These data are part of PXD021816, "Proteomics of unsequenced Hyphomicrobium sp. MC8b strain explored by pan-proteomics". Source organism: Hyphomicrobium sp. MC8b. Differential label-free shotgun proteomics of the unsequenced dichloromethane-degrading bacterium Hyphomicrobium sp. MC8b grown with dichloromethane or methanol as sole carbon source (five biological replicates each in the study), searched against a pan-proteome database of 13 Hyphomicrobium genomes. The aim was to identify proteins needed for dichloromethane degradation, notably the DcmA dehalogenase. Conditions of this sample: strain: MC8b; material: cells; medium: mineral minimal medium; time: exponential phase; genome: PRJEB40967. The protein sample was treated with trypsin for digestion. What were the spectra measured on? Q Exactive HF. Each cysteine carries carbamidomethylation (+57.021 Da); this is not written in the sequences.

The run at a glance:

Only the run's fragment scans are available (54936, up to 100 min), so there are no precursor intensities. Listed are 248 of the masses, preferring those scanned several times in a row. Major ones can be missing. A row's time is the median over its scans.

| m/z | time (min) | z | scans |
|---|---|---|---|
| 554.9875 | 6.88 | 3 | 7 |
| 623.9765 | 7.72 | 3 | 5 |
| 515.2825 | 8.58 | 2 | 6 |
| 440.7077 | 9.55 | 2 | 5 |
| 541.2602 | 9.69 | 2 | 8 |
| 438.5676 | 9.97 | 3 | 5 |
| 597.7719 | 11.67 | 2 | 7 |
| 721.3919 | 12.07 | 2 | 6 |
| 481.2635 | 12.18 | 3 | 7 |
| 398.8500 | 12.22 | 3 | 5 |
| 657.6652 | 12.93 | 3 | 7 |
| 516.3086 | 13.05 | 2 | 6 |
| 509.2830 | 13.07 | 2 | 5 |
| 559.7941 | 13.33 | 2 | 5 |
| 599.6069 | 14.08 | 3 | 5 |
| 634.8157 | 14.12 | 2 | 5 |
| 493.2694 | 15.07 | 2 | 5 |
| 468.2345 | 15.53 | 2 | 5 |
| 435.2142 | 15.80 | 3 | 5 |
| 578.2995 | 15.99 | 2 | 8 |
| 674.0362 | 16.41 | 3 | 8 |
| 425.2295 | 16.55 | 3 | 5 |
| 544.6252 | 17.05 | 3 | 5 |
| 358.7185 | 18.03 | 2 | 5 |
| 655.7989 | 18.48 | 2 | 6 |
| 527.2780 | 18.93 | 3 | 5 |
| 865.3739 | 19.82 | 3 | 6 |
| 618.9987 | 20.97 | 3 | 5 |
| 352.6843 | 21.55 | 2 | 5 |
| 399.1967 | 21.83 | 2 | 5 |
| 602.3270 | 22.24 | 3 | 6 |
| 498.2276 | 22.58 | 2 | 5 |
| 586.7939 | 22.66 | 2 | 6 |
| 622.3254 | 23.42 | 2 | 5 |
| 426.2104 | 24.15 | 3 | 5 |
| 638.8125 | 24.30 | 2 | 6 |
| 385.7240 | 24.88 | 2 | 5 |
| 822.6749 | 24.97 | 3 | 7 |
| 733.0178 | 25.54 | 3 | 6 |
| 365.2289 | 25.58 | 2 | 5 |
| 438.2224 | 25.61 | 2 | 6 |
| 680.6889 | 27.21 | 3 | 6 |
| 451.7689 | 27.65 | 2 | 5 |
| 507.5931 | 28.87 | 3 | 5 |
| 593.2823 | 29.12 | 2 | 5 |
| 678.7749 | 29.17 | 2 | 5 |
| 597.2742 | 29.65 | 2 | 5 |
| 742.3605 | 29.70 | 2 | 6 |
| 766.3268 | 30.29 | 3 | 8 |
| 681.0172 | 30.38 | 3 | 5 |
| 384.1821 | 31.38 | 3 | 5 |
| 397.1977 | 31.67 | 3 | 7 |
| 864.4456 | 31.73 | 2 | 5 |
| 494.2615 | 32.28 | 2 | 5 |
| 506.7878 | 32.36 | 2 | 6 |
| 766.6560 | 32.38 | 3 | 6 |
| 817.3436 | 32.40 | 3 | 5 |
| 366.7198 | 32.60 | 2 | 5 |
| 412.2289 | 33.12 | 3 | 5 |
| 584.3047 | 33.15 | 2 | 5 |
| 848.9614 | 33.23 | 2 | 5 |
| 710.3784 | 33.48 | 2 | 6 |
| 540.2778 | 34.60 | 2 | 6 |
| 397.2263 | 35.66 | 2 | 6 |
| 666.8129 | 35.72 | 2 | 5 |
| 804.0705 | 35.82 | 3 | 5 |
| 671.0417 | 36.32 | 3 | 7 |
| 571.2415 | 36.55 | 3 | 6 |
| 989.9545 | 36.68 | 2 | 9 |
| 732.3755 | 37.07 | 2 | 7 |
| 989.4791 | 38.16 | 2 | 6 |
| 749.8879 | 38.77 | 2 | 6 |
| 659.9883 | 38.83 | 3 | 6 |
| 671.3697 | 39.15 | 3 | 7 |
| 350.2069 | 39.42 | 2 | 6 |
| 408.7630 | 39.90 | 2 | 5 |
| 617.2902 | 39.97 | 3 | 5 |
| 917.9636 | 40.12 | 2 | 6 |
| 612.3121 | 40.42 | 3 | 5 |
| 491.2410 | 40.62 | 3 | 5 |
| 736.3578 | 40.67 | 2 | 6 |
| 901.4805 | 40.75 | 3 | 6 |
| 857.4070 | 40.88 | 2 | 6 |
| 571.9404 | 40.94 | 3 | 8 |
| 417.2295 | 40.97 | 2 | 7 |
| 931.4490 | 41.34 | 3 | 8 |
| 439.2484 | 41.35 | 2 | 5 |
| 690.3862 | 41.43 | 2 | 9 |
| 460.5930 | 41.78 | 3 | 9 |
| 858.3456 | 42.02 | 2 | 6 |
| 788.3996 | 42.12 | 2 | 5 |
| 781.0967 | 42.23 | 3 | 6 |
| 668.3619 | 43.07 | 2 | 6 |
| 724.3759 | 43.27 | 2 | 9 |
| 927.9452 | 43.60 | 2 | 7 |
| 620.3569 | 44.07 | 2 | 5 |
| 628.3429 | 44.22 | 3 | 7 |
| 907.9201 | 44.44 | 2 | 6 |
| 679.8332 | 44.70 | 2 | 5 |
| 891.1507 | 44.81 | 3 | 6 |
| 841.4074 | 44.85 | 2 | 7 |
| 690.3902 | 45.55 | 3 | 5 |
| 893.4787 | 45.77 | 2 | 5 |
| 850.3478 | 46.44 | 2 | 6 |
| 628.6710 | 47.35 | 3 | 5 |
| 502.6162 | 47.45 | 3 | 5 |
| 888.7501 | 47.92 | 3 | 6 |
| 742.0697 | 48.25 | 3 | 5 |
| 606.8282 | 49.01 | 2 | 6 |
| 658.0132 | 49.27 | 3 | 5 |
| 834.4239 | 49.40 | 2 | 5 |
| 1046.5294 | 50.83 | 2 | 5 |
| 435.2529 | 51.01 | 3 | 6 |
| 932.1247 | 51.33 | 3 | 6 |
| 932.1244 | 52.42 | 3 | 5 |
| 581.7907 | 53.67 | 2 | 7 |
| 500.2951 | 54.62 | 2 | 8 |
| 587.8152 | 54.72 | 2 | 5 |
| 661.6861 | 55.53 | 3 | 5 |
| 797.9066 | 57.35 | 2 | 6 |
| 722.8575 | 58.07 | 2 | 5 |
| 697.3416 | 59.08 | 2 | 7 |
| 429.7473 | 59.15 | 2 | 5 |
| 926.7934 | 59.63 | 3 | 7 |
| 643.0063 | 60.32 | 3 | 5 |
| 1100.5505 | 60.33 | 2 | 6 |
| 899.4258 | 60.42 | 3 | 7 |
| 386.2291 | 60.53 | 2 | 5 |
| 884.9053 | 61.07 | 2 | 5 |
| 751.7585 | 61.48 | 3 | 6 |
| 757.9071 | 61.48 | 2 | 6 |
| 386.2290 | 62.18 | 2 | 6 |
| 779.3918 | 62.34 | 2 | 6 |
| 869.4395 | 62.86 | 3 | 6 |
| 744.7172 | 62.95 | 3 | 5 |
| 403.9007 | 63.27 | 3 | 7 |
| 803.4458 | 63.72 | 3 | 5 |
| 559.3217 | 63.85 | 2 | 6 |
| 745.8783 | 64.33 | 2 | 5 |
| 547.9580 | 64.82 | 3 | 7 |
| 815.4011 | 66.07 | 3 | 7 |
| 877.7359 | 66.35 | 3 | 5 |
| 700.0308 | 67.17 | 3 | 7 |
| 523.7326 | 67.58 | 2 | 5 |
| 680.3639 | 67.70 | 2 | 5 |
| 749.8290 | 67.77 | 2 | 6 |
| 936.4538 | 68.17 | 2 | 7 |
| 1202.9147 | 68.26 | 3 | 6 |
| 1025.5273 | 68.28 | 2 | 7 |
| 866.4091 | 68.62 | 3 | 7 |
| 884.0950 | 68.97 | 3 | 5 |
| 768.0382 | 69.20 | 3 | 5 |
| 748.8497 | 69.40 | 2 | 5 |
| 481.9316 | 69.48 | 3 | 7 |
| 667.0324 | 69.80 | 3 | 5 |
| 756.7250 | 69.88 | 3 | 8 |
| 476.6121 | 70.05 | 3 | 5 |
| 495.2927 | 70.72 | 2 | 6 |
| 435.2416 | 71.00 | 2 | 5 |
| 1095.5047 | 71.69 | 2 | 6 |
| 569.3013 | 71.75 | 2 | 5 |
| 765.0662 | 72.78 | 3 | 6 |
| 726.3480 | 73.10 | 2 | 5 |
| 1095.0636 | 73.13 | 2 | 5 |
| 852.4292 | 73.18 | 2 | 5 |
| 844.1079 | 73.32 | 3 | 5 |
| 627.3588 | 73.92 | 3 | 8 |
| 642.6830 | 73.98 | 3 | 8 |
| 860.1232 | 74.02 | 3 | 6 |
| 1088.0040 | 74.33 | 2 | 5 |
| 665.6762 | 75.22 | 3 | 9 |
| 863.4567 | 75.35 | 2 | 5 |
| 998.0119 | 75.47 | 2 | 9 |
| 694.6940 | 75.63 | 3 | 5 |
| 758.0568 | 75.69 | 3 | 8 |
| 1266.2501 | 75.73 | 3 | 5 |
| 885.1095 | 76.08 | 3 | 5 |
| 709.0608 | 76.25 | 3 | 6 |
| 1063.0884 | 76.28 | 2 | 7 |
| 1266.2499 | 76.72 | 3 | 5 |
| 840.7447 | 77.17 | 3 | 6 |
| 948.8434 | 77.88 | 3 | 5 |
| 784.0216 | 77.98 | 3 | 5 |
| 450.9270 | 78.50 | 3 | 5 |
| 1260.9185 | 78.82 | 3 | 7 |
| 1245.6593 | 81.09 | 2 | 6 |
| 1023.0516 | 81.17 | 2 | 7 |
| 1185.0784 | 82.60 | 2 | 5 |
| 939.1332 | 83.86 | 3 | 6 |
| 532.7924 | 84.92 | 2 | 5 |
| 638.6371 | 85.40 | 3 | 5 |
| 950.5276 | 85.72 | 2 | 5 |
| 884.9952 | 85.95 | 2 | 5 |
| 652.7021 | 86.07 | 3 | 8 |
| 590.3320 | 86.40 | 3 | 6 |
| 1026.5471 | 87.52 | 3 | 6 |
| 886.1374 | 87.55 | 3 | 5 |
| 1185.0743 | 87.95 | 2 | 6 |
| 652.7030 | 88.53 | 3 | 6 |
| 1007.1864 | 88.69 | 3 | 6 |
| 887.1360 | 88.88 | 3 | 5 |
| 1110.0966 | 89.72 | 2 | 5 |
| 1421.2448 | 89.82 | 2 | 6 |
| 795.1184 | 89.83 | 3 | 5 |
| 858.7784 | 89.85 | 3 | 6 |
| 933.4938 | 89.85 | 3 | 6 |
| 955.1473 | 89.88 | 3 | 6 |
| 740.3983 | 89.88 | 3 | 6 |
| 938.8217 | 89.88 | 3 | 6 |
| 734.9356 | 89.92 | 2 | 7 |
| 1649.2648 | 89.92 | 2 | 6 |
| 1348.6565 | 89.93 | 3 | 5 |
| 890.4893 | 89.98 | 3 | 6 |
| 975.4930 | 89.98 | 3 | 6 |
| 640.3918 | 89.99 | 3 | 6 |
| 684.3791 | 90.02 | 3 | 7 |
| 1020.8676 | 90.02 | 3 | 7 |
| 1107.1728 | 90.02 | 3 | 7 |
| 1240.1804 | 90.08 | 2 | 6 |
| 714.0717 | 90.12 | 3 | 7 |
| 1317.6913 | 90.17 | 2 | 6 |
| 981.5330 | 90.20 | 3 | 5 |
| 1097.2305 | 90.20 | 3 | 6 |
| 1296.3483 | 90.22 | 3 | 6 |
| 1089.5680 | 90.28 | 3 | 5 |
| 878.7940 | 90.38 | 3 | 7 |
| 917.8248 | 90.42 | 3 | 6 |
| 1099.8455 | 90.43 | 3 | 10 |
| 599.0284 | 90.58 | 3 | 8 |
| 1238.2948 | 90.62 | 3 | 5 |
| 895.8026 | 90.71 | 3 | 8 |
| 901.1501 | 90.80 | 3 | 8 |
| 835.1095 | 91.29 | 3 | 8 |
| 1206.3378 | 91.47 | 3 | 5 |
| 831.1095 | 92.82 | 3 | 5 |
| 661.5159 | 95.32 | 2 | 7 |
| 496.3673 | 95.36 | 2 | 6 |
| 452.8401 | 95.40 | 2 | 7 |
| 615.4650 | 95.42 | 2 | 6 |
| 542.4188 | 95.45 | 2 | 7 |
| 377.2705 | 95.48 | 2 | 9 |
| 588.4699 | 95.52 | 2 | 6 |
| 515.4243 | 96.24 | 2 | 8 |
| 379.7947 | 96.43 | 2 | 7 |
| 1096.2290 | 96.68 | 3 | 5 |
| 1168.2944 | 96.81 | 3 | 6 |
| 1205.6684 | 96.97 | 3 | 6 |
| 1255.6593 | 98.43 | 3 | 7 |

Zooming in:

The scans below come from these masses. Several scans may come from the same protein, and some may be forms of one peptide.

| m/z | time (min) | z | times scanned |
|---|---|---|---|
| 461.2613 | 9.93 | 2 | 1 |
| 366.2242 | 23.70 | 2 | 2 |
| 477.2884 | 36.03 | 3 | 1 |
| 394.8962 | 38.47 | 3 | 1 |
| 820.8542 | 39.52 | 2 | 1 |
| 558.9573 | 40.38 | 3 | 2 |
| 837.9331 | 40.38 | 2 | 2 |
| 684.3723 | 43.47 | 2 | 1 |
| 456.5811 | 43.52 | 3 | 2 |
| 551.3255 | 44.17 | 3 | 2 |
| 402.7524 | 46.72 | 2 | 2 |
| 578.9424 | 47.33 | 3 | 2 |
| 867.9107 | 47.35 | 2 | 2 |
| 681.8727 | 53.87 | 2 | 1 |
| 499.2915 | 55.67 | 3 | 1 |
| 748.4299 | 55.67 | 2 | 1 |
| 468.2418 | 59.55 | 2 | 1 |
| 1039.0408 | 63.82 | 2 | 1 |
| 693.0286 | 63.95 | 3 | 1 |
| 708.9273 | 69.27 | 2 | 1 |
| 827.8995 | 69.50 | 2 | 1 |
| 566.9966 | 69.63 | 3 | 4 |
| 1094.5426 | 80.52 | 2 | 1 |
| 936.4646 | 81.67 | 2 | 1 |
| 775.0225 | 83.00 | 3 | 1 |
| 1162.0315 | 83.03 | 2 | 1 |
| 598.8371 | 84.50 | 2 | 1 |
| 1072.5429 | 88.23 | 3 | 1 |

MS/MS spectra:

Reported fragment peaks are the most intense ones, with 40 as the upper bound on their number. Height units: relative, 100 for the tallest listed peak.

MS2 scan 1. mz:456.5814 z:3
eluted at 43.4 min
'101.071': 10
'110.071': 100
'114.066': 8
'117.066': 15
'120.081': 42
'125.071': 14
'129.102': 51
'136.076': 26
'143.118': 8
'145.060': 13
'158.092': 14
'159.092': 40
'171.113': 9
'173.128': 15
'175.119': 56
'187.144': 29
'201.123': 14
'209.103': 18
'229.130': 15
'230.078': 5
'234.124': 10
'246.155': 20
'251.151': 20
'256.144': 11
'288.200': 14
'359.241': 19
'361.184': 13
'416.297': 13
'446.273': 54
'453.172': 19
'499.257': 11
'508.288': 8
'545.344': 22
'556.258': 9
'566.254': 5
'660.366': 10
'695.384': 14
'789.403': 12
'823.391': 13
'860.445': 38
Fragment ions: y1 +R (175.119); y2 +A (246.155); y3 +L (359.241); y4 +S (446.273); y5 +V (545.344); y6 +D (660.366); y7 +E (789.403); y8 +A (860.445); y9 2+ +H (499.257); b2 +SG (145.060); b5 +ILH (508.288); b8 +AED (823.391); y1-NH3 (158.092); y2-NH3 (229.130); a2 (117.066); int GI-CO (143.118); int GI (171.113); int SL-CO (173.128); int SL (201.123); int HA (209.103); int LH (251.151); int HAED (453.172); imm. H (110.071)
Best candidate: SGILHAEDVSLAR
How sure: high
Could also be: none
Source protein: Diaminopimelate decarboxylase (lysA, A0A1I7MTI9, Hyphomicrobium facile)

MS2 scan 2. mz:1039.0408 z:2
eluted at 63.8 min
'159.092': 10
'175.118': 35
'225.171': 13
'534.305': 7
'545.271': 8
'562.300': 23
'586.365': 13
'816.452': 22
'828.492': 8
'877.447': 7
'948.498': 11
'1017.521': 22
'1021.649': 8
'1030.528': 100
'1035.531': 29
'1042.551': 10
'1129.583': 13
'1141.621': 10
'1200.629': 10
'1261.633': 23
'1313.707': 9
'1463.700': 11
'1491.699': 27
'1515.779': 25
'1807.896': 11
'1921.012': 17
Fragment ions: y1 +R (175.118); y5 (586.365); y7 +TE (816.452); y9 +PE (1042.551); y10 +S (1129.583); y11 +A (1200.629); y12 +L (1313.707); y14 +AM (1515.779); y16 +YE (1807.896); b4 (562.300); b7 +AML (877.447); b8 +A (948.498); b9 +S (1035.531); b11 +PE (1261.633); b13 +TE (1491.699); b4-NH3 (545.271); b9-H2O (1017.521); a4 (534.305); p-NH3 2+ (1030.528)
Best candidate: RIYEAMLASPETEQLGLR
How sure: high
Could also be: none
Source protein: HemY protein (SAMN04488557_3499, A0A1I7NTW8, Hyphomicrobium facile)

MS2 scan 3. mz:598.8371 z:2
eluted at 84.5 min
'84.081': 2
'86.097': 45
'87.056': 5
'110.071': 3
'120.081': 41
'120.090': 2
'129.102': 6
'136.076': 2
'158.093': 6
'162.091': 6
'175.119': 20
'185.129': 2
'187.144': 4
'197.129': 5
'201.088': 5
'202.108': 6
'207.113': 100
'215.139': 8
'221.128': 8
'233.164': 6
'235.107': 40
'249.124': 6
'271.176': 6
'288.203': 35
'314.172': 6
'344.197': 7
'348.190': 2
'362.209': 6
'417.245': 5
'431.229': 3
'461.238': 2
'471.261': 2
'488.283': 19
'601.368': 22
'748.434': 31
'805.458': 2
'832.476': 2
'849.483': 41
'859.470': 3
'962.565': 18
Fragment ions: y1 +R (175.119); y2 +I (288.203); y3 +E (417.245); y4 +A (488.283); y5 +I (601.368); y6 +F (748.434); b2 +TF (249.124); b3 +L (362.209); y1-NH3 (158.093); y2-NH3 (271.176); y4-NH3 (471.261); b3-H2O (344.197); b4-H2O (431.229); a2 (221.128); int IA (185.129); int AE (201.088); int SF-CO (207.113); int SF (235.107); int IAE (314.172); int FLS (348.190); int FIAE (461.238); imm. L/I (86.097); imm. F (120.081)
Best candidate: TFLSFIAEIR
How sure: high
Could also be: none
Source protein: ABC transporter ATP-binding protein (HYPDE_37183, N0B7W8, Hyphomicrobium denitrificans)

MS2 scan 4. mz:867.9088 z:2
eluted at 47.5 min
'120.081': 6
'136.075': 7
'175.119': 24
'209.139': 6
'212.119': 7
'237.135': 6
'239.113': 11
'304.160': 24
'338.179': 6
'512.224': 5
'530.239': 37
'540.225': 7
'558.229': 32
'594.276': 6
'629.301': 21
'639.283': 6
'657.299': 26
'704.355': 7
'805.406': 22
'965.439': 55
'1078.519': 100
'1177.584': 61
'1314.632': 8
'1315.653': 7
Fragment ions: y1 +R (175.119); y2 +E (304.160); y6 (704.355); y7 +T (805.406); y8 +C (965.439); y9 +L (1078.519); y10 +V (1177.584); y11 +H (1314.632); b5 (558.229); b6 +V (657.299); b5-H2O (540.225); b6-H2O (639.283); a5 (530.239); a6 (629.301); int HV-CO (209.139); int HV (237.135); int TH (239.113); int THV (338.179); imm. F (120.081)
Best candidate: FGDTHVLCTASLEER
How sure: high
Could also be: none
Source protein: Ribonuclease PH (rph, A0A1I7NTC7, Hyphomicrobium facile)

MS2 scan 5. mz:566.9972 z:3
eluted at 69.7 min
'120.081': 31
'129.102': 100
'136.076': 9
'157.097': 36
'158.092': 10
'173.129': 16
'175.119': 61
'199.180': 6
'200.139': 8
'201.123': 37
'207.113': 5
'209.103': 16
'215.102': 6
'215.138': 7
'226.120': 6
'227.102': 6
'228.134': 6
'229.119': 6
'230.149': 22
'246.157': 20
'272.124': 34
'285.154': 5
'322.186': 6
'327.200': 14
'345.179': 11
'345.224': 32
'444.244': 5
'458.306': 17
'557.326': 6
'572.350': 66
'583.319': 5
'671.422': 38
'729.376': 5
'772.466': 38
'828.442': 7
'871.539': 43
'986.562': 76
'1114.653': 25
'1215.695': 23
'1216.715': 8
Fragment ions: no assignments
Best candidate: unknown

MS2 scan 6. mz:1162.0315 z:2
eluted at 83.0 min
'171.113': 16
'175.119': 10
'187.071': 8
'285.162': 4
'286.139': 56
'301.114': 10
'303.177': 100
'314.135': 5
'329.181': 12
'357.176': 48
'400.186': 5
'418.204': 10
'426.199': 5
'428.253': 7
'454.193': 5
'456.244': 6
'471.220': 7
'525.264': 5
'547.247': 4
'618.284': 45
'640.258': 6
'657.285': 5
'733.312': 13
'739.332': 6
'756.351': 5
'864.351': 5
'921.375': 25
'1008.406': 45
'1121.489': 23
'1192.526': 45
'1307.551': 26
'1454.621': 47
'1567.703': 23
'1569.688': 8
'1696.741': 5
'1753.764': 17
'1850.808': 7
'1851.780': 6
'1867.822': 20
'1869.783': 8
Fragment ions: y1 +R (175.119); y2 +Q (303.177); y3 +D (418.204); y4 +E (547.247); y5 +A (618.284); y6 +D (733.312); y9 +AGM(+15.99) (1008.406); y10 +L (1121.489); y11 +A (1192.526); y12 +D (1307.551); y13 +F (1454.621); y14 +I (1567.703); y15 +E (1696.741); y16 +G (1753.764); y17 +N (1867.822); b2 +AV (171.113); b3 +D (286.139); b4 +A (357.176); b5 +V (456.244); b8 +NGE (756.351); b8-NH3 (739.332); a4 (329.181); a5 (428.253); int DA (187.071); int NGE (301.114)
Best candidate: AVDAVNGEIFDALAGM(+15.99)DAEDQR
How sure: high
Could also be: none

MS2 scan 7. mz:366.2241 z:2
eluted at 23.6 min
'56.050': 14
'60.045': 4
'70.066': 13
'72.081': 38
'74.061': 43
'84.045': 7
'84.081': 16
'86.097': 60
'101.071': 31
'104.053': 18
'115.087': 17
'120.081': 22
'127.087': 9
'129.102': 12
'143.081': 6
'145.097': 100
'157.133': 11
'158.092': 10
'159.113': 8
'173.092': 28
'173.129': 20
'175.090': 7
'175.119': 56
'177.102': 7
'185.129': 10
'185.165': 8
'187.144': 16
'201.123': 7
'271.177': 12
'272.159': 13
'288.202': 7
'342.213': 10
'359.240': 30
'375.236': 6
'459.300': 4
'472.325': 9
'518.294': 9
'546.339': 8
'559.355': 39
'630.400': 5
Fragment ions: y1 +R (175.119); y2 +I (288.202); y3 +A (359.240); y4 +I (472.325); y5 +S (559.355); b2 +TA (173.092); y1-NH3 (158.092); y2-NH3 (271.177); y3-NH3 (342.213); a1 (74.061); a2 (145.097); int IA-CO (157.133); int SI-CO (173.129); int IA (185.129); int SI (201.123); int ASI (272.159); imm. S (60.045); imm. L/I (86.097)
Best candidate: TASIAIR
How sure: high
Could also be: none
Source protein: Diaminopimelate decarboxylase (lysA, A0A1I7MTI9, Hyphomicrobium facile)

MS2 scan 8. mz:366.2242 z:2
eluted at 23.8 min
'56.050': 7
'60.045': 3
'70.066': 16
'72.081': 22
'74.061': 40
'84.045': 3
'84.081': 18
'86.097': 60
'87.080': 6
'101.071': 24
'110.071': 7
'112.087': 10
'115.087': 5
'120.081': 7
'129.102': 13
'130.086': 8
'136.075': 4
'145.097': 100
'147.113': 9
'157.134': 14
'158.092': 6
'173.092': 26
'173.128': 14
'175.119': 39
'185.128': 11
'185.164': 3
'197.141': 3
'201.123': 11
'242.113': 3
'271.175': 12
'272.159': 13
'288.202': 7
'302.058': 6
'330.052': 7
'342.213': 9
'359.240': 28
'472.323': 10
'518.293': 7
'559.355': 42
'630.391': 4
The same precursor as scan 7 and at about the same time. The peaks in common include scan 7's b2, y1, y2, y3, y4 and y5.
Fragment ions: y1 +R (175.119); y2 +I (288.202); y3 +A (359.240); y4 +I (472.323); y5 +S (559.355); y6 +A (630.391); b2 +TA (173.092); y1-NH3 (158.092); y2-NH3 (271.175); y3-NH3 (342.213); b3-H2O (242.113); a1 (74.061); a2 (145.097); int IA-CO (157.134); int SI-CO (173.128); int IA (185.128); int SI (201.123); int ASI (272.159); imm. S (60.045); imm. L/I (86.097); imm. R-NH3 (112.087)
Best candidate: TASIAIR
How sure: high
Could also be: none
Source protein: Diaminopimelate decarboxylase (lysA, A0A1I7MTI9, Hyphomicrobium facile)

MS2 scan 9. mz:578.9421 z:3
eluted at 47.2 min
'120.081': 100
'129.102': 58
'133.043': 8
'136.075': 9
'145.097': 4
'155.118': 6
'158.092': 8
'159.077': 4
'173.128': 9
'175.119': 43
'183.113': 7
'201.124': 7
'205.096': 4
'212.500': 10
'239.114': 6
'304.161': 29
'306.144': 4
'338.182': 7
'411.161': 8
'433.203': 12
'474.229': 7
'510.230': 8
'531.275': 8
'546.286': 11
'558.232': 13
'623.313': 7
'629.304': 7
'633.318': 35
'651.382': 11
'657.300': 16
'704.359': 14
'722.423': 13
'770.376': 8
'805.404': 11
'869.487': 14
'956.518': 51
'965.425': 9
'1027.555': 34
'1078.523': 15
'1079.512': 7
The same neutral mass as scan 4, in a different charge state and at about the same time. Shared peaks include scan 4's b5, b6, y1, y2, y6, y7, y8 and y9.
Fragment ions: y1 +R (175.119); y2 +E (304.161); y3 +E (433.203); y4 +L (546.286); y5 +S (633.318); y6 +A (704.359); y7 +T (805.404); y8 +C (965.425); y9 +L (1078.523); b2 +FG (205.096); b5 +DTH (558.232); b6 +V (657.300); b7 +L (770.376); y1-NH3 (158.092); a6 (629.304); int AS (159.077); int SL-CO (173.128); int SL-H2O (183.113); int SL (201.124); int TH (239.114); int THV (338.182); int GDTH (411.161); imm. F (120.081); imm. C(cam) (133.043)
Best candidate: FGDTHVLCTASLEER
How sure: high
Could also be: none
Source protein: Ribonuclease PH (rph, A0A1I7NTC7, Hyphomicrobium facile)

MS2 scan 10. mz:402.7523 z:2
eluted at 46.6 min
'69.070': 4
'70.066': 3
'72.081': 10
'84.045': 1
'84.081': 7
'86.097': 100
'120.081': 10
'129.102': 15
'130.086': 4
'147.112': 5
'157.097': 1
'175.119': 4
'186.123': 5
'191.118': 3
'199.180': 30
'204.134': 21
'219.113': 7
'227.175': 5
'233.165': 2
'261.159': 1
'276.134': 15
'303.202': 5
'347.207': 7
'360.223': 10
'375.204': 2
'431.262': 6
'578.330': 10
Fragment ions: y1 +K (147.112); y2 +G (204.134); y3 +V (303.202); y4 +G (360.223); y5 +A (431.262); y6 +F (578.330); b2 +II (227.175); y1-H2O (129.102); y1-NH3 (130.086); y2-H2O (186.123); a2 (199.180); int GV (157.097); int FA-CO (191.118); int FA (219.113); int IF-CO (233.165); int IF (261.159); int FAG (276.134); int FAGV (375.204); imm. V (72.081); imm. K-NH3 (84.081); imm. L/I (86.097); imm. F (120.081)
Best candidate: IIFAGVGK
How sure: high
Could also be: none
Source protein: Diaminopimelate decarboxylase (lysA, A0A1I7MTI9, Hyphomicrobium facile)

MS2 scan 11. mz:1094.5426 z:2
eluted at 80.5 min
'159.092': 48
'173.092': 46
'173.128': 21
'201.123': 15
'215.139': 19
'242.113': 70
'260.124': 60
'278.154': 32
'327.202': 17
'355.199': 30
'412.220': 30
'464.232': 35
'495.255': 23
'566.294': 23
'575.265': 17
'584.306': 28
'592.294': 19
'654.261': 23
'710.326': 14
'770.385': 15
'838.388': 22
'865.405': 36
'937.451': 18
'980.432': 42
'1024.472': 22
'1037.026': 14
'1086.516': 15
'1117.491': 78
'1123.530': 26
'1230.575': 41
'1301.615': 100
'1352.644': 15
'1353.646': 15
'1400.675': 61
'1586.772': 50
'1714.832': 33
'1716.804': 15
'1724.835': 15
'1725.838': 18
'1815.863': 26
Fragment ions: y2 +MK (278.154); y3 +W (464.232); y4 +Q (592.294); y6 +CI (865.405); y7 +D (980.432); y8 +H (1117.491); y9 +L (1230.575); y10 +A (1301.615); y11 +V (1400.675); y12 +W (1586.772); y14 +GA (1714.832); y15 +T (1815.863); b2 +TA (173.092); b3 +S (260.124); b16 (1724.835); y4-NH3 (575.265); b3-H2O (242.113); b4-H2O (355.199); b7-H2O (584.306); b8-H2O (770.385); int SI-CO (173.128); int SI (201.123); int IT (215.139); imm. W (159.092); b16 13C (1725.838)
Best candidate: TASITGAWVALHDCIQWMK
How sure: high
Could also be: none
Source protein: Ribonuclease PH (rph, A0A1I7NTC7, Hyphomicrobium facile)

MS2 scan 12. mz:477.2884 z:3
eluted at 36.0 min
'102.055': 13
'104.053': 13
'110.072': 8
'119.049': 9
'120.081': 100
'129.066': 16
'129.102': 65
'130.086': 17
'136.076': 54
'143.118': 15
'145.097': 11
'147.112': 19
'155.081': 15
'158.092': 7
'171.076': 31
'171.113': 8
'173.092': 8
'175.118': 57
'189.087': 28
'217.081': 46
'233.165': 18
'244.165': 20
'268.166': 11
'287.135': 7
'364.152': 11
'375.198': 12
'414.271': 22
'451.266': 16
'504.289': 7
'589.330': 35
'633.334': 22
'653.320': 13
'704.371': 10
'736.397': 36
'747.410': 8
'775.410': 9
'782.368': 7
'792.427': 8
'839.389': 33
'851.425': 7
Fragment ions: y1 +K (147.112); y4 +PGI (414.271); b4 (504.289); b5 +E (633.334); b6 +A (704.371); b7 +A (775.410); y1-H2O (129.102); y1-NH3 (130.086); a7 (747.410); imm. E (102.055); imm. Y (136.076)
Best candidate: RLYAEAAKLPGIK
How sure: high
Could also be: none
Source protein: Diaminopimelate decarboxylase (lysA, A0A1I7MTI9, Hyphomicrobium facile)

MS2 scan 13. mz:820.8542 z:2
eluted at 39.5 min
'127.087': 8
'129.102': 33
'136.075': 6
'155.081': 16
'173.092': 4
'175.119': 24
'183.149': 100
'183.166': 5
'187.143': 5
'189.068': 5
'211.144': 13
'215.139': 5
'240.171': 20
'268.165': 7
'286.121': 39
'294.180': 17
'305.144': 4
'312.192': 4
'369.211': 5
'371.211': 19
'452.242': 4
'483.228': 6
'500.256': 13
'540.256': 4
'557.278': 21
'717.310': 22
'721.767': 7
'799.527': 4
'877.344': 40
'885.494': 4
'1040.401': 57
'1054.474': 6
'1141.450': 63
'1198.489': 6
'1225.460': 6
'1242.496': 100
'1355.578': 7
Fragment ions: y1 +R (175.119); y5 (557.278); y6 +C (717.310); y7 +C (877.344); y8 +Y (1040.401); y10 +TT (1242.496); y11 +I (1355.578); b2 +MG (189.068); b3 +P (286.121); b5 +IT (500.256); b10 (1141.450); y4-NH3 (483.228); y5-NH3 (540.256); y10-NH3 (1225.460); int GP-CO (127.087); int GP (155.081); int PI-CO (183.149); int IT-CO (187.143); int PI (211.144); int IT (215.139); int GPI (268.165); int PIT-H2O (294.180); int PIT (312.192); int GPIT (369.211); imm. Y (136.075)
Best candidate: MGPITTYCCGPNNR
How sure: high
Could also be: none
Source protein: PQQ-dependent dehydrogenase, methanol/ethanol family (SAMN04488557_2526, A0A1I7NKL7, Hyphomicrobium facile)

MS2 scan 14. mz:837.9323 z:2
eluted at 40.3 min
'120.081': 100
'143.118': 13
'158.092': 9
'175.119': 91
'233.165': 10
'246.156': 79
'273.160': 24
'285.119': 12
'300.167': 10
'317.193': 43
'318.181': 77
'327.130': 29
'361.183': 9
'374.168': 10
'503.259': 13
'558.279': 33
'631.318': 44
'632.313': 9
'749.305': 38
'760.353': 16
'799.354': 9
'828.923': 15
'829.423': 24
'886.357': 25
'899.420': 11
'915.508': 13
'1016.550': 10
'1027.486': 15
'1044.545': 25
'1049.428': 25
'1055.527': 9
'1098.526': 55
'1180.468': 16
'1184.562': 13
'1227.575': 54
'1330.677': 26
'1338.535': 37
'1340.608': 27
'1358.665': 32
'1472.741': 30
Fragment ions: y1 +R (175.119); y2 +A (246.156); y3 +A (317.193); y5 +GE (503.259); y7 +GA (631.318); y8 +E (760.353); y11 2+ +AQR (558.279); b3 +GLF (318.181); b8 (915.508); b9 +E (1044.545); b13 (1358.665); y1-NH3 (158.092); y10-NH3 (1027.486); y11-NH3 (1098.526); y12-NH3 (1227.575); b3-H2O (300.167); a2 (143.118); a9 (1016.550); a13 (1330.677); p-H2O 2+ (828.923); p-NH3 2+ (829.423); imm. F (120.081)
Best candidate: GLFLEAQREGAGEAAR
How sure: high
Could also be: none
Source protein: HemY protein (SAMN04488557_3499, A0A1I7NTW8, Hyphomicrobium facile)

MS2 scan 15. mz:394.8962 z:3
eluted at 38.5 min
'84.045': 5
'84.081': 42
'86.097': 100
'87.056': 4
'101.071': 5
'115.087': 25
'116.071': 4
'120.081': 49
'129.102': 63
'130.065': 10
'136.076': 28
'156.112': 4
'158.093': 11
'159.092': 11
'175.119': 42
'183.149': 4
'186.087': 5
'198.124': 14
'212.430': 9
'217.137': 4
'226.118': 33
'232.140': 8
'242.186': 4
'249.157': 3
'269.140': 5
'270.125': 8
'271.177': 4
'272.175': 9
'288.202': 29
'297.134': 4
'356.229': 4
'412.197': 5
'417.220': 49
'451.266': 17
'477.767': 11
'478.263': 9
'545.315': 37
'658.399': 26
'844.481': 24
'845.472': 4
Fragment ions: y1 +R (175.119); y2 +G (232.140); y4 +GQ (417.220); y5 +K (545.315); y6 +L (658.399); y7 +W (844.481); y1-NH3 (158.093); y8-NH3 2+ (478.263); a2 (183.149); int GQ (186.087); int PQ-CO (198.124); int PQ (226.118); int LK (242.186); int PQW (412.197); imm. Q-NH3 (84.045); imm. K-NH3 (84.081); imm. L/I (86.097); imm. Q (101.071); imm. W (159.092)
Best candidate: LPQWLKGQGR
How sure: high
Could also be: none
Source protein: Ribonuclease PH (rph, A0A1I7NTC7, Hyphomicrobium facile)

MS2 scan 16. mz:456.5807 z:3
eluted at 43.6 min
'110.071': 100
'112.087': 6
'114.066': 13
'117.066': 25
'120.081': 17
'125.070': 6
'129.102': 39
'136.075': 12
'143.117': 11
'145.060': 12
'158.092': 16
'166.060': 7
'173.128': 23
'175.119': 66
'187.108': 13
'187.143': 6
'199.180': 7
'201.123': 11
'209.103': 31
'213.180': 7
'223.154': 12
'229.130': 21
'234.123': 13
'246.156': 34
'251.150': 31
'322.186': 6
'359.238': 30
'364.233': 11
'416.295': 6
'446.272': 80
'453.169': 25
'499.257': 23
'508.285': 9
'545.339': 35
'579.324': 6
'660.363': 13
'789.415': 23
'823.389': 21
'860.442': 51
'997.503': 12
The same precursor as scan 1 and at about the same time. The peaks in common include that scan's y2, y3, y4, y5, y6, y7, y8 and y9 2+.
Fragment ions: y1 +R (175.119); y2 +A (246.156); y3 +L (359.238); y4 +S (446.272); y5 +V (545.339); y6 +D (660.363); y7 +E (789.415); y8 +A (860.442); y9 +H (997.503); y9 2+ (499.257); b2 +SG (145.060); b5 +ILH (508.285); b6 +A (579.324); b8 +ED (823.389); y1-NH3 (158.092); y2-NH3 (229.130); a2 (117.066); int SL-CO (173.128); int VS (187.108); int SL (201.123); int HA (209.103); int LH-CO (223.154); int LH (251.150); int LHA (322.186); int ILH (364.233); int HAED (453.169); imm. H (110.071); imm. R-NH3 (112.087)
Best candidate: SGILHAEDVSLAR
How sure: high
Could also be: none
Source protein: Diaminopimelate decarboxylase (lysA, A0A1I7MTI9, Hyphomicrobium facile)

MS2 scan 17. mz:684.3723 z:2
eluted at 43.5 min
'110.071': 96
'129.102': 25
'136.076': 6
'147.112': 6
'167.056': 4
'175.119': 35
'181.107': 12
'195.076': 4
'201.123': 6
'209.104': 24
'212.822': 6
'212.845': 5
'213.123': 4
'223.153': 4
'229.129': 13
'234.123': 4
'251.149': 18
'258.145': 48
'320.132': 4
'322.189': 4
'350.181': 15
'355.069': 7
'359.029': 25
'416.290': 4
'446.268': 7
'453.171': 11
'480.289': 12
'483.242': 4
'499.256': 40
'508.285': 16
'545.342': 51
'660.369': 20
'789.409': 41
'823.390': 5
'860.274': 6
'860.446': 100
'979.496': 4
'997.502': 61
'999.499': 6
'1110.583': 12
The same neutral mass as scan 1, at another charge and at about the same time. The peaks in common include scan 1's b8, y1, y4, y5, y6, y7, y8 and y9 2+.
Fragment ions: y1 +R (175.119); y4 +SLA (446.268); y5 +V (545.342); y6 +D (660.369); y7 +E (789.409); y8 +A (860.446); y9 +H (997.502); y9 2+ (499.256); y10 +L (1110.583); b3 +SGI (258.145); b5 +LH (508.285); b8 +AED (823.390); y2-NH3 (229.129); y9-H2O (979.496); a5 (480.289); int HA-CO (181.107); int SL (201.123); int HA (209.104); int LH-CO (223.153); int LH (251.149); int LHA (322.189); int HAED (453.171); imm. H (110.071)
Best candidate: SGILHAEDVSLAR
How sure: fairly high
Could also be: none
Source protein: Diaminopimelate decarboxylase (lysA, A0A1I7MTI9, Hyphomicrobium facile)

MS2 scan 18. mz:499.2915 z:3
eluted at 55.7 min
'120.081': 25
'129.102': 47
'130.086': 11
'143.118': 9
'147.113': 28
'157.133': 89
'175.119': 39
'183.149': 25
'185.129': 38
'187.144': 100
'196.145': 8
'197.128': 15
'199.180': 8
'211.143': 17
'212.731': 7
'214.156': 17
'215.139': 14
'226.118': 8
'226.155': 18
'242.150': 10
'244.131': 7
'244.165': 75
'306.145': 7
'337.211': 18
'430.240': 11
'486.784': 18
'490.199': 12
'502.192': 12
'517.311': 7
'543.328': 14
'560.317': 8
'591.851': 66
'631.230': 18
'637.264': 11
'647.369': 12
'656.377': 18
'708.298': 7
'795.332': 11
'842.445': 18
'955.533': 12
Fragment ions: y1 +R (175.119); y4 +LTQ (517.311); y5 2+ +R (337.211); y7 2+ +AD (430.240); y8 2+ +L (486.784); y9 2+ +L (543.328); y10 2+ +P (591.851); y11 2+ +E (656.377); b2 +AL (185.129); y7-NH3 (842.445); y8-NH3 (955.533); y11-H2O 2+ (647.369); a2 (157.133); int PL-CO (183.149); int LT-CO (187.144); int LT-H2O (197.128); int PL (211.143); int LT (215.139)
Best candidate: ALEPLLADRLTQR
How sure: high
Could also be: none
Source protein: HemY protein (SAMN04488557_3499, A0A1I7NTW8, Hyphomicrobium facile)

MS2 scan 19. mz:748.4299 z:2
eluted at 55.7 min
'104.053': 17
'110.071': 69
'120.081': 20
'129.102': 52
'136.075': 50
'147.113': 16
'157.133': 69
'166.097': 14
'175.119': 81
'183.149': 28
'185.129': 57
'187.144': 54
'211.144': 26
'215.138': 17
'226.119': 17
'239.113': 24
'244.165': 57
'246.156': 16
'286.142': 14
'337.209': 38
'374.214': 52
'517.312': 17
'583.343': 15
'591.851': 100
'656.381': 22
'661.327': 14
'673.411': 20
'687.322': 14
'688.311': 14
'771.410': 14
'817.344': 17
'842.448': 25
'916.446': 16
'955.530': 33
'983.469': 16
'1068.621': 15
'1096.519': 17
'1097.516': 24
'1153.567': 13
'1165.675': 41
Same neutral mass as scan 18, at another charge and at about the same time. Shared peaks include that scan's b2, y1, y4 and y10 2+.
Fragment ions: y1 +R (175.119); y4 +LTQ (517.312); y5 +R (673.411); y10 2+ (591.851); b2 +AL (185.129); y6-NH3 (771.410); y7-NH3 (842.448); y8-NH3 (955.530); y9-NH3 (1068.621); y10-NH3 (1165.675); y10-NH3 2+ (583.343); a2 (157.133); int PL-CO (183.149); int LT-CO (187.144); int PL (211.144); int LT (215.138)
Best candidate: ALEPLLADRLTQR
How sure: fairly high
Could also be: none
Source protein: HemY protein (SAMN04488557_3499, A0A1I7NTW8, Hyphomicrobium facile)

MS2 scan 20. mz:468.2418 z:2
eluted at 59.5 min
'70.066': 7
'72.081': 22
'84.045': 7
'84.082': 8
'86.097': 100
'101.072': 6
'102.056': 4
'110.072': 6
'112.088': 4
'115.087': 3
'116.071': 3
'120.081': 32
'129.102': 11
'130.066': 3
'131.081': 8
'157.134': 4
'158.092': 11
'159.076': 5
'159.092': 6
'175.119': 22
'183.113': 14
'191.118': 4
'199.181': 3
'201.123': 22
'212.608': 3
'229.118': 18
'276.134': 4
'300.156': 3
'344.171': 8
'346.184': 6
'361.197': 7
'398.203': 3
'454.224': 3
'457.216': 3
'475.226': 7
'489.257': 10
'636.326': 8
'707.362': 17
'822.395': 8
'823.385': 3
Fragment ions: y1 +R (175.119); y2 +W (361.197); y3 +Q (489.257); y4 +F (636.326); y5 +A (707.362); y6 +D (822.395); b2 +LD (229.118); b3 +A (300.156); y1-NH3 (158.092); y2-NH3 (344.171); a2 (201.123); int FQ (276.134); imm. Q-NH3 (84.045); imm. L/I (86.097); imm. Q (101.072); imm. R-NH3 (112.088); imm. F (120.081); imm. W (159.092)
Best candidate: LDAFQWR
How sure: high
Could also be: none
Source protein: HemY protein (SAMN04488557_3499, A0A1I7NTW8, Hyphomicrobium facile)

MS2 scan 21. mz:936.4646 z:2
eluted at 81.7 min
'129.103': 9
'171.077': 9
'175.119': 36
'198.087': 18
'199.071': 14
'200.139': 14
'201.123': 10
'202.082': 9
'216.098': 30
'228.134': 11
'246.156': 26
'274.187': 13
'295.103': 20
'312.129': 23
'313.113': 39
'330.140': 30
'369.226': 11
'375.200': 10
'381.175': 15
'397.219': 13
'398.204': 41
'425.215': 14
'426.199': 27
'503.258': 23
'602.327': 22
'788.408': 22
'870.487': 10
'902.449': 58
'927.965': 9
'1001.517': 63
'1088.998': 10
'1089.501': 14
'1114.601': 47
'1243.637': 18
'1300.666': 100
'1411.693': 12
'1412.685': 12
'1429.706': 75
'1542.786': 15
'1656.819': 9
Fragment ions: y1 +R (175.119); y2 +A (246.156); y3 +E (375.200); y4 +Q (503.258); y5 +V (602.327); y6 +W (788.408); y7 +N (902.449); y8 +V (1001.517); y9 +I (1114.601); y10 +E (1243.637); y11 +G (1300.666); y12 +E (1429.706); y13 +I (1542.786); b2 +QS (216.098); b3 +N (330.140); y12-H2O (1411.693); y12-NH3 (1412.685); b2-H2O (198.087); b2-NH3 (199.071); b3-H2O (312.129); b3-NH3 (313.113); b4-H2O (425.215); b4-NH3 (426.199); int NI-CO (200.139); int SN (202.082); int NI (228.134)
Best candidate: QSNIEGEIVNWVQEAR
How sure: low
Could also be: QSNIEGELVNWVQEAR, low
The sequence fits with Ile and with Leu.
Source protein: 3-dehydroquinate dehydratase (aroQ, N0BAR0, Hyphomicrobium denitrificans)

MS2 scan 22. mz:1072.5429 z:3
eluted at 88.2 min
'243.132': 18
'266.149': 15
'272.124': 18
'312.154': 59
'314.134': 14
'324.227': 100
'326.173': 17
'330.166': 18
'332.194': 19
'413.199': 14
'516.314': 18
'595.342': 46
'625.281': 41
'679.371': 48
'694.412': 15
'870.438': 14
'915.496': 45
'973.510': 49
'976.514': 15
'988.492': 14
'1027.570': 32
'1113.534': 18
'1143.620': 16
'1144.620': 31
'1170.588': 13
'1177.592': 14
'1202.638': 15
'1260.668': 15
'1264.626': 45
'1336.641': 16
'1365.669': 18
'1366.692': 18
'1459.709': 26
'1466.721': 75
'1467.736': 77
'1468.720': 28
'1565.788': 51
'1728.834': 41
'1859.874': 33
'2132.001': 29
Fragment ions: y3 +NAK (332.194); y5 +AL (516.314); y6 +Y (679.371); y8 +HV (915.496); y10 +FD (1177.592); y11 +S (1264.626); y12 +T (1365.669); y13 +T (1466.721); y14 +V (1565.788); y15 +Y (1728.834); y16 +M (1859.874); b3 +ESL (330.166); b3-H2O (312.154); b14-H2O (1468.720); int LE (243.132); y13 13C (1467.736)
Best candidate: ESLETSP(+15.99)IIVGNVMYVTTSFDHVYALNAK as its M+1 isotope
How sure: low
Could also be: ESLETSPIIVGNVM(+15.99)YVTTSFDHVYALNAK as its M+1 isotope, very low
Same sequence; the site is what is uncertain.
Source protein: PQQ-dependent dehydrogenase, methanol/ethanol family (SAMN04488557_2526, A0A1I7NKL7, Hyphomicrobium facile)

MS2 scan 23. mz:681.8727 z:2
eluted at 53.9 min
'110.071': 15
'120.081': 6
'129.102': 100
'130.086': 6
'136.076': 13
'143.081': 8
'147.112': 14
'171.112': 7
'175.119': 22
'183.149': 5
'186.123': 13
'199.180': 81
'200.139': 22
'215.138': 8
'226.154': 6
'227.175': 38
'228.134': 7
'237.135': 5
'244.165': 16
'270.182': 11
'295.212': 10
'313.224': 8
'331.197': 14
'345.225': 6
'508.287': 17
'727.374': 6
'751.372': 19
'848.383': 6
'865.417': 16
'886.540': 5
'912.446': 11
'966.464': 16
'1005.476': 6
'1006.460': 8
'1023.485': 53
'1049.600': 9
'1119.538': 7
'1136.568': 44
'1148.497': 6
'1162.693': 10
Fragment ions: y1 +R (175.119); y3 +GI (345.225); y4 +Y (508.287); y7 +GGE (751.372); y8 +N (865.417); y9 +T (966.464); y10 +G (1023.485); y11 +I (1136.568); b2 +IL (227.175); y8-NH3 (848.383); y10-H2O (1005.476); y10-NH3 (1006.460); y11-NH3 (1119.538); a2 (199.180); int IG (171.112); imm. Y (136.076)
Best candidate: ILIGTNGGEYGIR
How sure: high
Could also be: none
Source protein: PQQ-dependent dehydrogenase, methanol/ethanol family (SAMN04488557_2526, A0A1I7NKL7, Hyphomicrobium facile)

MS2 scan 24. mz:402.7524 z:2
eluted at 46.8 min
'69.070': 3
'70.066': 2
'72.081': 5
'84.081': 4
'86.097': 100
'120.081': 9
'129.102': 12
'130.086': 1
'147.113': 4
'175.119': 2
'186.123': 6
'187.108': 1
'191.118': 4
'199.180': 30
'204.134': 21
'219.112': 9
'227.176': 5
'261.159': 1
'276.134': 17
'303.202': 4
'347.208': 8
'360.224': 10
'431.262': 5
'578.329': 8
The same precursor as scan 10 and at about the same time. Recurring here: that scan's b2, y1, y2, y3, y4, y5 and y6.
Fragment ions: y1 +K (147.113); y2 +G (204.134); y3 +V (303.202); y4 +G (360.224); y5 +A (431.262); y6 +F (578.329); b2 +II (227.176); y1-H2O (129.102); y1-NH3 (130.086); y2-H2O (186.123); y2-NH3 (187.108); a2 (199.180); int FA-CO (191.118); int FA (219.112); int IF (261.159); int FAG (276.134); imm. V (72.081); imm. K-NH3 (84.081); imm. L/I (86.097); imm. F (120.081)
Best candidate: IIFAGVGK
How sure: high
Could also be: none
Source protein: Diaminopimelate decarboxylase (lysA, A0A1I7MTI9, Hyphomicrobium facile)

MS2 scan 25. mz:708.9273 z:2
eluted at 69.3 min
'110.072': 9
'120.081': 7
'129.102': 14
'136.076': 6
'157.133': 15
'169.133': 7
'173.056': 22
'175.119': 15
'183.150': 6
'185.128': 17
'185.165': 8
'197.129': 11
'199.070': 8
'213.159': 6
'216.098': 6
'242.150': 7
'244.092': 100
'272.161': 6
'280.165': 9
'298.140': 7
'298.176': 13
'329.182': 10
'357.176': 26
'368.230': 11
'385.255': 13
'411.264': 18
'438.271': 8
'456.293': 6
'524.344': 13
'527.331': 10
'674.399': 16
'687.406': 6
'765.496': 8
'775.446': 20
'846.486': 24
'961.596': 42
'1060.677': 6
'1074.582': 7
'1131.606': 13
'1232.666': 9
Fragment ions: y3 +YKK (438.271); y6 +TLL (765.496); y8 +PV (961.596); y9 +V (1060.677); b2 +DG (173.056); b3 +A (244.092); b4 +L (357.176); y1-H2O (129.102); a3 (216.098); a4 (329.182); int GAL (242.150); int PVT-H2O (280.165); int PVT (298.176); int PVTL (411.264); int PVTLL (524.344); int PVTLLY (687.406); imm. Y (136.076)
Best candidate: DGALVPVTLLYKK
How sure: high
Could also be: none

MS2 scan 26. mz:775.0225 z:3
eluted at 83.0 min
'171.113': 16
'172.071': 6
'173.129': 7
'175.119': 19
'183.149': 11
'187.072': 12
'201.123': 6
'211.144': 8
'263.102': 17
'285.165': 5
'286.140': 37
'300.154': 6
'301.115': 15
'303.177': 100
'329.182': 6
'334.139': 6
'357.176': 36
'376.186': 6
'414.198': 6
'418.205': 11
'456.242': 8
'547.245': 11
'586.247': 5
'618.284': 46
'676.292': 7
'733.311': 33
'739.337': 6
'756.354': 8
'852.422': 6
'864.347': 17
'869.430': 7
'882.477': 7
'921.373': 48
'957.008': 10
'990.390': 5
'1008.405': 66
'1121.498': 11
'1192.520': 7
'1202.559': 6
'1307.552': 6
Same neutral mass as scan 6, in a different charge state and at about the same time. Recurring here: scan 6's y3, y4, y5, y6, y9, y10, y11 and y12.
Fragment ions: y1 +R (175.119); y2 +Q (303.177); y3 +D (418.205); y4 +E (547.245); y5 +A (618.284); y6 +D (733.311); y9 +AGM(+15.99) (1008.405); y10 +L (1121.498); y11 +A (1192.520); y12 +D (1307.552); b2 +AV (171.113); b3 +D (286.140); b4 +A (357.176); b5 +V (456.242); b8 +NGE (756.354); b9 +I (869.430); b12 +FDA (1202.559); y2-H2O (285.165); y9-H2O (990.390); b8-NH3 (739.337); b9-NH3 (852.422); a4 (329.182); int NG (172.071); int DA (187.072); int FD (263.102); int GEI (300.154); int NGE (301.115); int FDA (334.139); int IFD (376.186); int NGEI (414.198)
Best candidate: AVDAVNGEIFDALAGM(+15.99)DAEDQR
How sure: high
Could also be: none

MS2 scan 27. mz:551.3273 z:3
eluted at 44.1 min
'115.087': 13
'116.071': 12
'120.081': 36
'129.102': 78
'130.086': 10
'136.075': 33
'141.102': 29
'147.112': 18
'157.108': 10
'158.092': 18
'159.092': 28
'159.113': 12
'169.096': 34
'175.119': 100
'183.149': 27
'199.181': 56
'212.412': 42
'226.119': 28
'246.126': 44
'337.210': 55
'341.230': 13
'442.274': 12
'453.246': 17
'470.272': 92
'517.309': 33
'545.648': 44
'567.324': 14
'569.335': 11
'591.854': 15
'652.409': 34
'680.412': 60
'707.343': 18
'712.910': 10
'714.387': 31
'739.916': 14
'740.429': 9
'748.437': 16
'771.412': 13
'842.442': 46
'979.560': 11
Relative to scan 18, the neutral mass is about 156.11 Da heavier. Recurring here: scan 18's y1, y4, y5 2+ and y10 2+. Shifted by that mass: scan 18's b2 to 341.230 (b3 here).
Fragment ions: y1 +R (175.119); y4 +LTQ (517.309); y5 2+ +R (337.210); y10 2+ (591.854); y12 2+ +LE (712.910); y13 2+ +A (748.437); b3 +RAL (341.230); b4 +E (470.272); b5 +P (567.324); b6 +L (680.412); b9 +LAD (979.560); y1-H2O (157.108); y1-NH3 (158.092); y6-NH3 (771.412); y7-NH3 (842.442); y13-NH3 2+ (739.916); b4-NH3 (453.246); p-NH3 3+ (545.648)
Best candidate: RALEPLLADRLTQR
How sure: high
Could also be: none
Source protein: HemY protein (SAMN04488557_3499, A0A1I7NTW8, Hyphomicrobium facile)

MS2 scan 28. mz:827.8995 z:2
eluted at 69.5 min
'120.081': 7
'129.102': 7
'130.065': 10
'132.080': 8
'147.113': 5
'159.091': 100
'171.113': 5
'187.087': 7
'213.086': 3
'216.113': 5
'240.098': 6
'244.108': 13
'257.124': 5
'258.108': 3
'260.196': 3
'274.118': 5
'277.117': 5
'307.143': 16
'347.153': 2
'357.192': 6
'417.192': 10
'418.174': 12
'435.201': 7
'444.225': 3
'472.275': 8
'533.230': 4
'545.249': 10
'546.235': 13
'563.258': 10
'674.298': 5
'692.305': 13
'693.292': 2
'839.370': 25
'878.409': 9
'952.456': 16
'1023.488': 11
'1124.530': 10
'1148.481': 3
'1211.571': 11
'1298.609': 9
Fragment ions: y1 +K (147.113); y2 +C (307.143); y3 +Q (435.201); y4 +Q (563.258); y5 +E (692.305); y6 +F (839.370); y7 +L (952.456); y8 +A (1023.488); y9 +T (1124.530); y10 +S (1211.571); y11 +S (1298.609); b2 +LG (171.113); b3 +W (357.192); b4 +S (444.225); y1-H2O (129.102); y3-H2O (417.192); y3-NH3 (418.174); y4-H2O (545.249); y4-NH3 (546.235); y5-H2O (674.298); int GW-CO (216.113); int EQ-H2O (240.098); int GW (244.108); int QQ (257.124); int EQ (258.108); int WS (274.118); int FE (277.117); int SSTA (347.153); imm. F (120.081); imm. W (159.091)
Best candidate: LGWSSTALFEQQCK
How sure: high
Could also be: none
Source protein: HemY protein (SAMN04488557_3499, A0A1I7NTW8, Hyphomicrobium facile)

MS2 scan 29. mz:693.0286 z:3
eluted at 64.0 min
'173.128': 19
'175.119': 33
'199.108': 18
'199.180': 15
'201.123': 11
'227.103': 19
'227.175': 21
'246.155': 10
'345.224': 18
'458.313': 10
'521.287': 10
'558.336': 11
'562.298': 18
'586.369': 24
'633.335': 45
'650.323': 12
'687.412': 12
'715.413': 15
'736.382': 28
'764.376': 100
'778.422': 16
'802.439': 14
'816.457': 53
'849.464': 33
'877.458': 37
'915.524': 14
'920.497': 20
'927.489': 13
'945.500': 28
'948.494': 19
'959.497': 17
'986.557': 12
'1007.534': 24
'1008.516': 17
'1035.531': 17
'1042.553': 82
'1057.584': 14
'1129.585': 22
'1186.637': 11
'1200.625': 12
Same neutral mass as scan 2, at another charge and at about the same time. Shared peaks include that scan's b8, b9, y1, y5, y7, y9, y10 and y11.
Fragment ions: y1 +R (175.119); y3 +GL (345.224); y4 +L (458.313); y5 +Q (586.369); y6 +E (715.413); y7 +T (816.457); y8 +E (945.500); y9 +P (1042.553); y10 +S (1129.585); y11 +A (1200.625); b4 (562.298); b5 +A (633.335); b6 +M (764.376); b7 +L (877.458); b8 +A (948.494); b9 +S (1035.531); y8-H2O (927.489); a6 (736.382); a7 (849.464); a8 (920.497); a9 (1007.534); int PE-CO (199.108); int PE (227.103)
Best candidate: RIYEAMLASPETEQLGLR
How sure: high
Could also be: none
Source protein: HemY protein (SAMN04488557_3499, A0A1I7NTW8, Hyphomicrobium facile)

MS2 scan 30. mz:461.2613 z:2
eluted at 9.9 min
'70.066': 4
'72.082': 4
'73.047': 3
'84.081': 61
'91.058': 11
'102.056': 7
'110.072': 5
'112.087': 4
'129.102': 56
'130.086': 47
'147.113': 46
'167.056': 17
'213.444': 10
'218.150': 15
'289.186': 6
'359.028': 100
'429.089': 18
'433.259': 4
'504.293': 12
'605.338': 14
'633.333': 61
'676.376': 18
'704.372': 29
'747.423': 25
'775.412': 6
Compared with scan 12, this peptide measures about 508.34 Da lighter. Shared peaks include that scan's b4, b5, b6, b7 and y1.
Fragment ions: y1 +K (147.113); y2 +A (218.150); y3 +A (289.186); b3 +RLY (433.259); b4 +A (504.293); b5 +E (633.333); b6 +A (704.372); b7 +A (775.412); y1-H2O (129.102); y1-NH3 (130.086); a5 (605.338); a6 (676.376); imm. K-NH3 (84.081); imm. E (102.056); imm. R-NH3 (112.087)
Best candidate: RLYAEAAK
How sure: high
Could also be: none
Source protein: Diaminopimelate decarboxylase (lysA, A0A1I7MTI9, Hyphomicrobium facile)

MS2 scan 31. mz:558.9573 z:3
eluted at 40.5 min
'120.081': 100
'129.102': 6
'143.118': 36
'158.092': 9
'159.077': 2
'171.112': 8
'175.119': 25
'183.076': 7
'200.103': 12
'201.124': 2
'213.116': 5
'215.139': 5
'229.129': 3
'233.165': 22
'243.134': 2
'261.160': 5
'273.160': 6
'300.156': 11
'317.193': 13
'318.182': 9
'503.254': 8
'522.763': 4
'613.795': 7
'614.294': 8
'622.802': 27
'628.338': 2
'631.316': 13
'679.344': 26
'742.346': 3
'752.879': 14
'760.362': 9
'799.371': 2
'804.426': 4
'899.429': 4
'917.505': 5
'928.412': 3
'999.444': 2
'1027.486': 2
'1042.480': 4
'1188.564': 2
Same neutral mass as scan 14, in a different charge state and at about the same time. The peaks in common include scan 14's b3, y1, y3, y5, y7 and y8.
Fragment ions: y1 +R (175.119); y3 +AA (317.193); y5 +GE (503.254); y7 +GA (631.316); y8 +E (760.362); y10 2+ +QR (522.763); y12 2+ +EA (622.802); y13 2+ +L (679.344); y14 2+ +F (752.879); b2 +GL (171.112); b3 +F (318.182); y1-NH3 (158.092); y2-NH3 (229.129); y7-NH3 (614.294); y8-H2O (742.346); y9-NH3 (899.429); y10-NH3 (1027.486); y12-H2O 2+ (613.795); a2 (143.118); int AQ (200.103); int LE-CO (215.139); int LF-CO (233.165); int LE (243.134); int LF (261.160); imm. F (120.081)
Best candidate: GLFLEAQREGAGEAAR
How sure: fairly high
Could also be: none
Source protein: HemY protein (SAMN04488557_3499, A0A1I7NTW8, Hyphomicrobium facile)

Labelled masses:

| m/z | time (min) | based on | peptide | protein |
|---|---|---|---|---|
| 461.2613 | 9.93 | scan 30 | RLYAEAAK | lysA |
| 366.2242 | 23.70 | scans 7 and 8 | TASIAIR | lysA |
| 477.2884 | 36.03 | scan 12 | RLYAEAAKLPGIK | lysA |
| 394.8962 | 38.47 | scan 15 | LPQWLKGQGR | rph |
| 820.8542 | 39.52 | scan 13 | MGPITTYCCGPNNR | PQQ-dependent dehydrogenase, methanol/ethanol family (A0A1I7NKL7) |
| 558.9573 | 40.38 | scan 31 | GLFLEAQREGAGEAAR | HemY protein (A0A1I7NTW8) |
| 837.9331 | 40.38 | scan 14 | GLFLEAQREGAGEAAR | HemY protein (A0A1I7NTW8) |
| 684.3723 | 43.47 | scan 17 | SGILHAEDVSLAR | lysA |
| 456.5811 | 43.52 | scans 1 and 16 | SGILHAEDVSLAR | lysA |
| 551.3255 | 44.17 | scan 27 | RALEPLLADRLTQR | HemY protein (A0A1I7NTW8) |
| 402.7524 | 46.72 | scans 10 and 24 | IIFAGVGK | lysA |
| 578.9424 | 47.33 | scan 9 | FGDTHVLCTASLEER | rph |
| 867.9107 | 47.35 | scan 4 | FGDTHVLCTASLEER | rph |
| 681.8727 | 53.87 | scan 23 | ILIGTNGGEYGIR | PQQ-dependent dehydrogenase, methanol/ethanol family (A0A1I7NKL7) |
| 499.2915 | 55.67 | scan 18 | ALEPLLADRLTQR | HemY protein (A0A1I7NTW8) |
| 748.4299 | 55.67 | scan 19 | ALEPLLADRLTQR | HemY protein (A0A1I7NTW8) |
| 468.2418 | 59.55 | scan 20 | LDAFQWR | HemY protein (A0A1I7NTW8) |
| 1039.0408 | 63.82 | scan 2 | RIYEAMLASPETEQLGLR | HemY protein (A0A1I7NTW8) |
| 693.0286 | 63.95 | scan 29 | RIYEAMLASPETEQLGLR | HemY protein (A0A1I7NTW8) |
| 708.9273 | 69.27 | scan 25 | DGALVPVTLLYKK | - |
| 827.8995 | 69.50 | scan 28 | LGWSSTALFEQQCK | HemY protein (A0A1I7NTW8) |
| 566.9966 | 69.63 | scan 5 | unknown | - |
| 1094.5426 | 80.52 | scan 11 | TASITGAWVALHDCIQWMK | rph |
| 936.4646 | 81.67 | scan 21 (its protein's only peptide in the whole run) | QSNIEGEIVNWVQEAR (I or L uncertain) | aroQ (rests on one peptide) |
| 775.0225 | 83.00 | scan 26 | AVDAVNGEIFDALAGM(+15.99)DAEDQR | - |
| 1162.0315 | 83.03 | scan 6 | AVDAVNGEIFDALAGM(+15.99)DAEDQR | - |
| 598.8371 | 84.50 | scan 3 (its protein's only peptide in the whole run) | TFLSFIAEIR | ABC transporter ATP-binding protein (N0B7W8) (rests on one peptide) |
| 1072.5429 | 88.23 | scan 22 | ESLETSP(+15.99)IIVGNVMYVTTSFDHVYALNAK as its M+1 isotope (site uncertain) | PQQ-dependent dehydrogenase, methanol/ethanol family (A0A1I7NKL7) |

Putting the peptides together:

- Scans 1, 7, 8, 10, 12, 16, 17, 24 and 30: 5 peptides of Diaminopimelate decarboxylase (lysA, A0A1I7MTI9, Hyphomicrobium facile). These scans cover residues 8-20, 99-106, 143-149 and 180-192 of its 423 residues.
- Scans 2, 14, 18, 19, 20, 27, 28, 29 and 31: 6 peptides of HemY protein (SAMN04488557_3499, A0A1I7NTW8, Hyphomicrobium facile). These scans cover residues 139-172, 185-198, 348-361 and 416-422 of its 576 residues.
- Scans 4, 9, 11 and 15: 3 peptides of Ribonuclease PH (rph, A0A1I7NTC7, Hyphomicrobium facile). These scans cover residues 32-56 and 127-145 of its 237 residues.
- Scans 13, 22 and 23: 3 peptides of PQQ-dependent dehydrogenase, methanol/ethanol family (SAMN04488557_2526, A0A1I7NKL7, Hyphomicrobium facile). These scans cover residues 100-128, 140-153 and 207-219 of its 573 residues.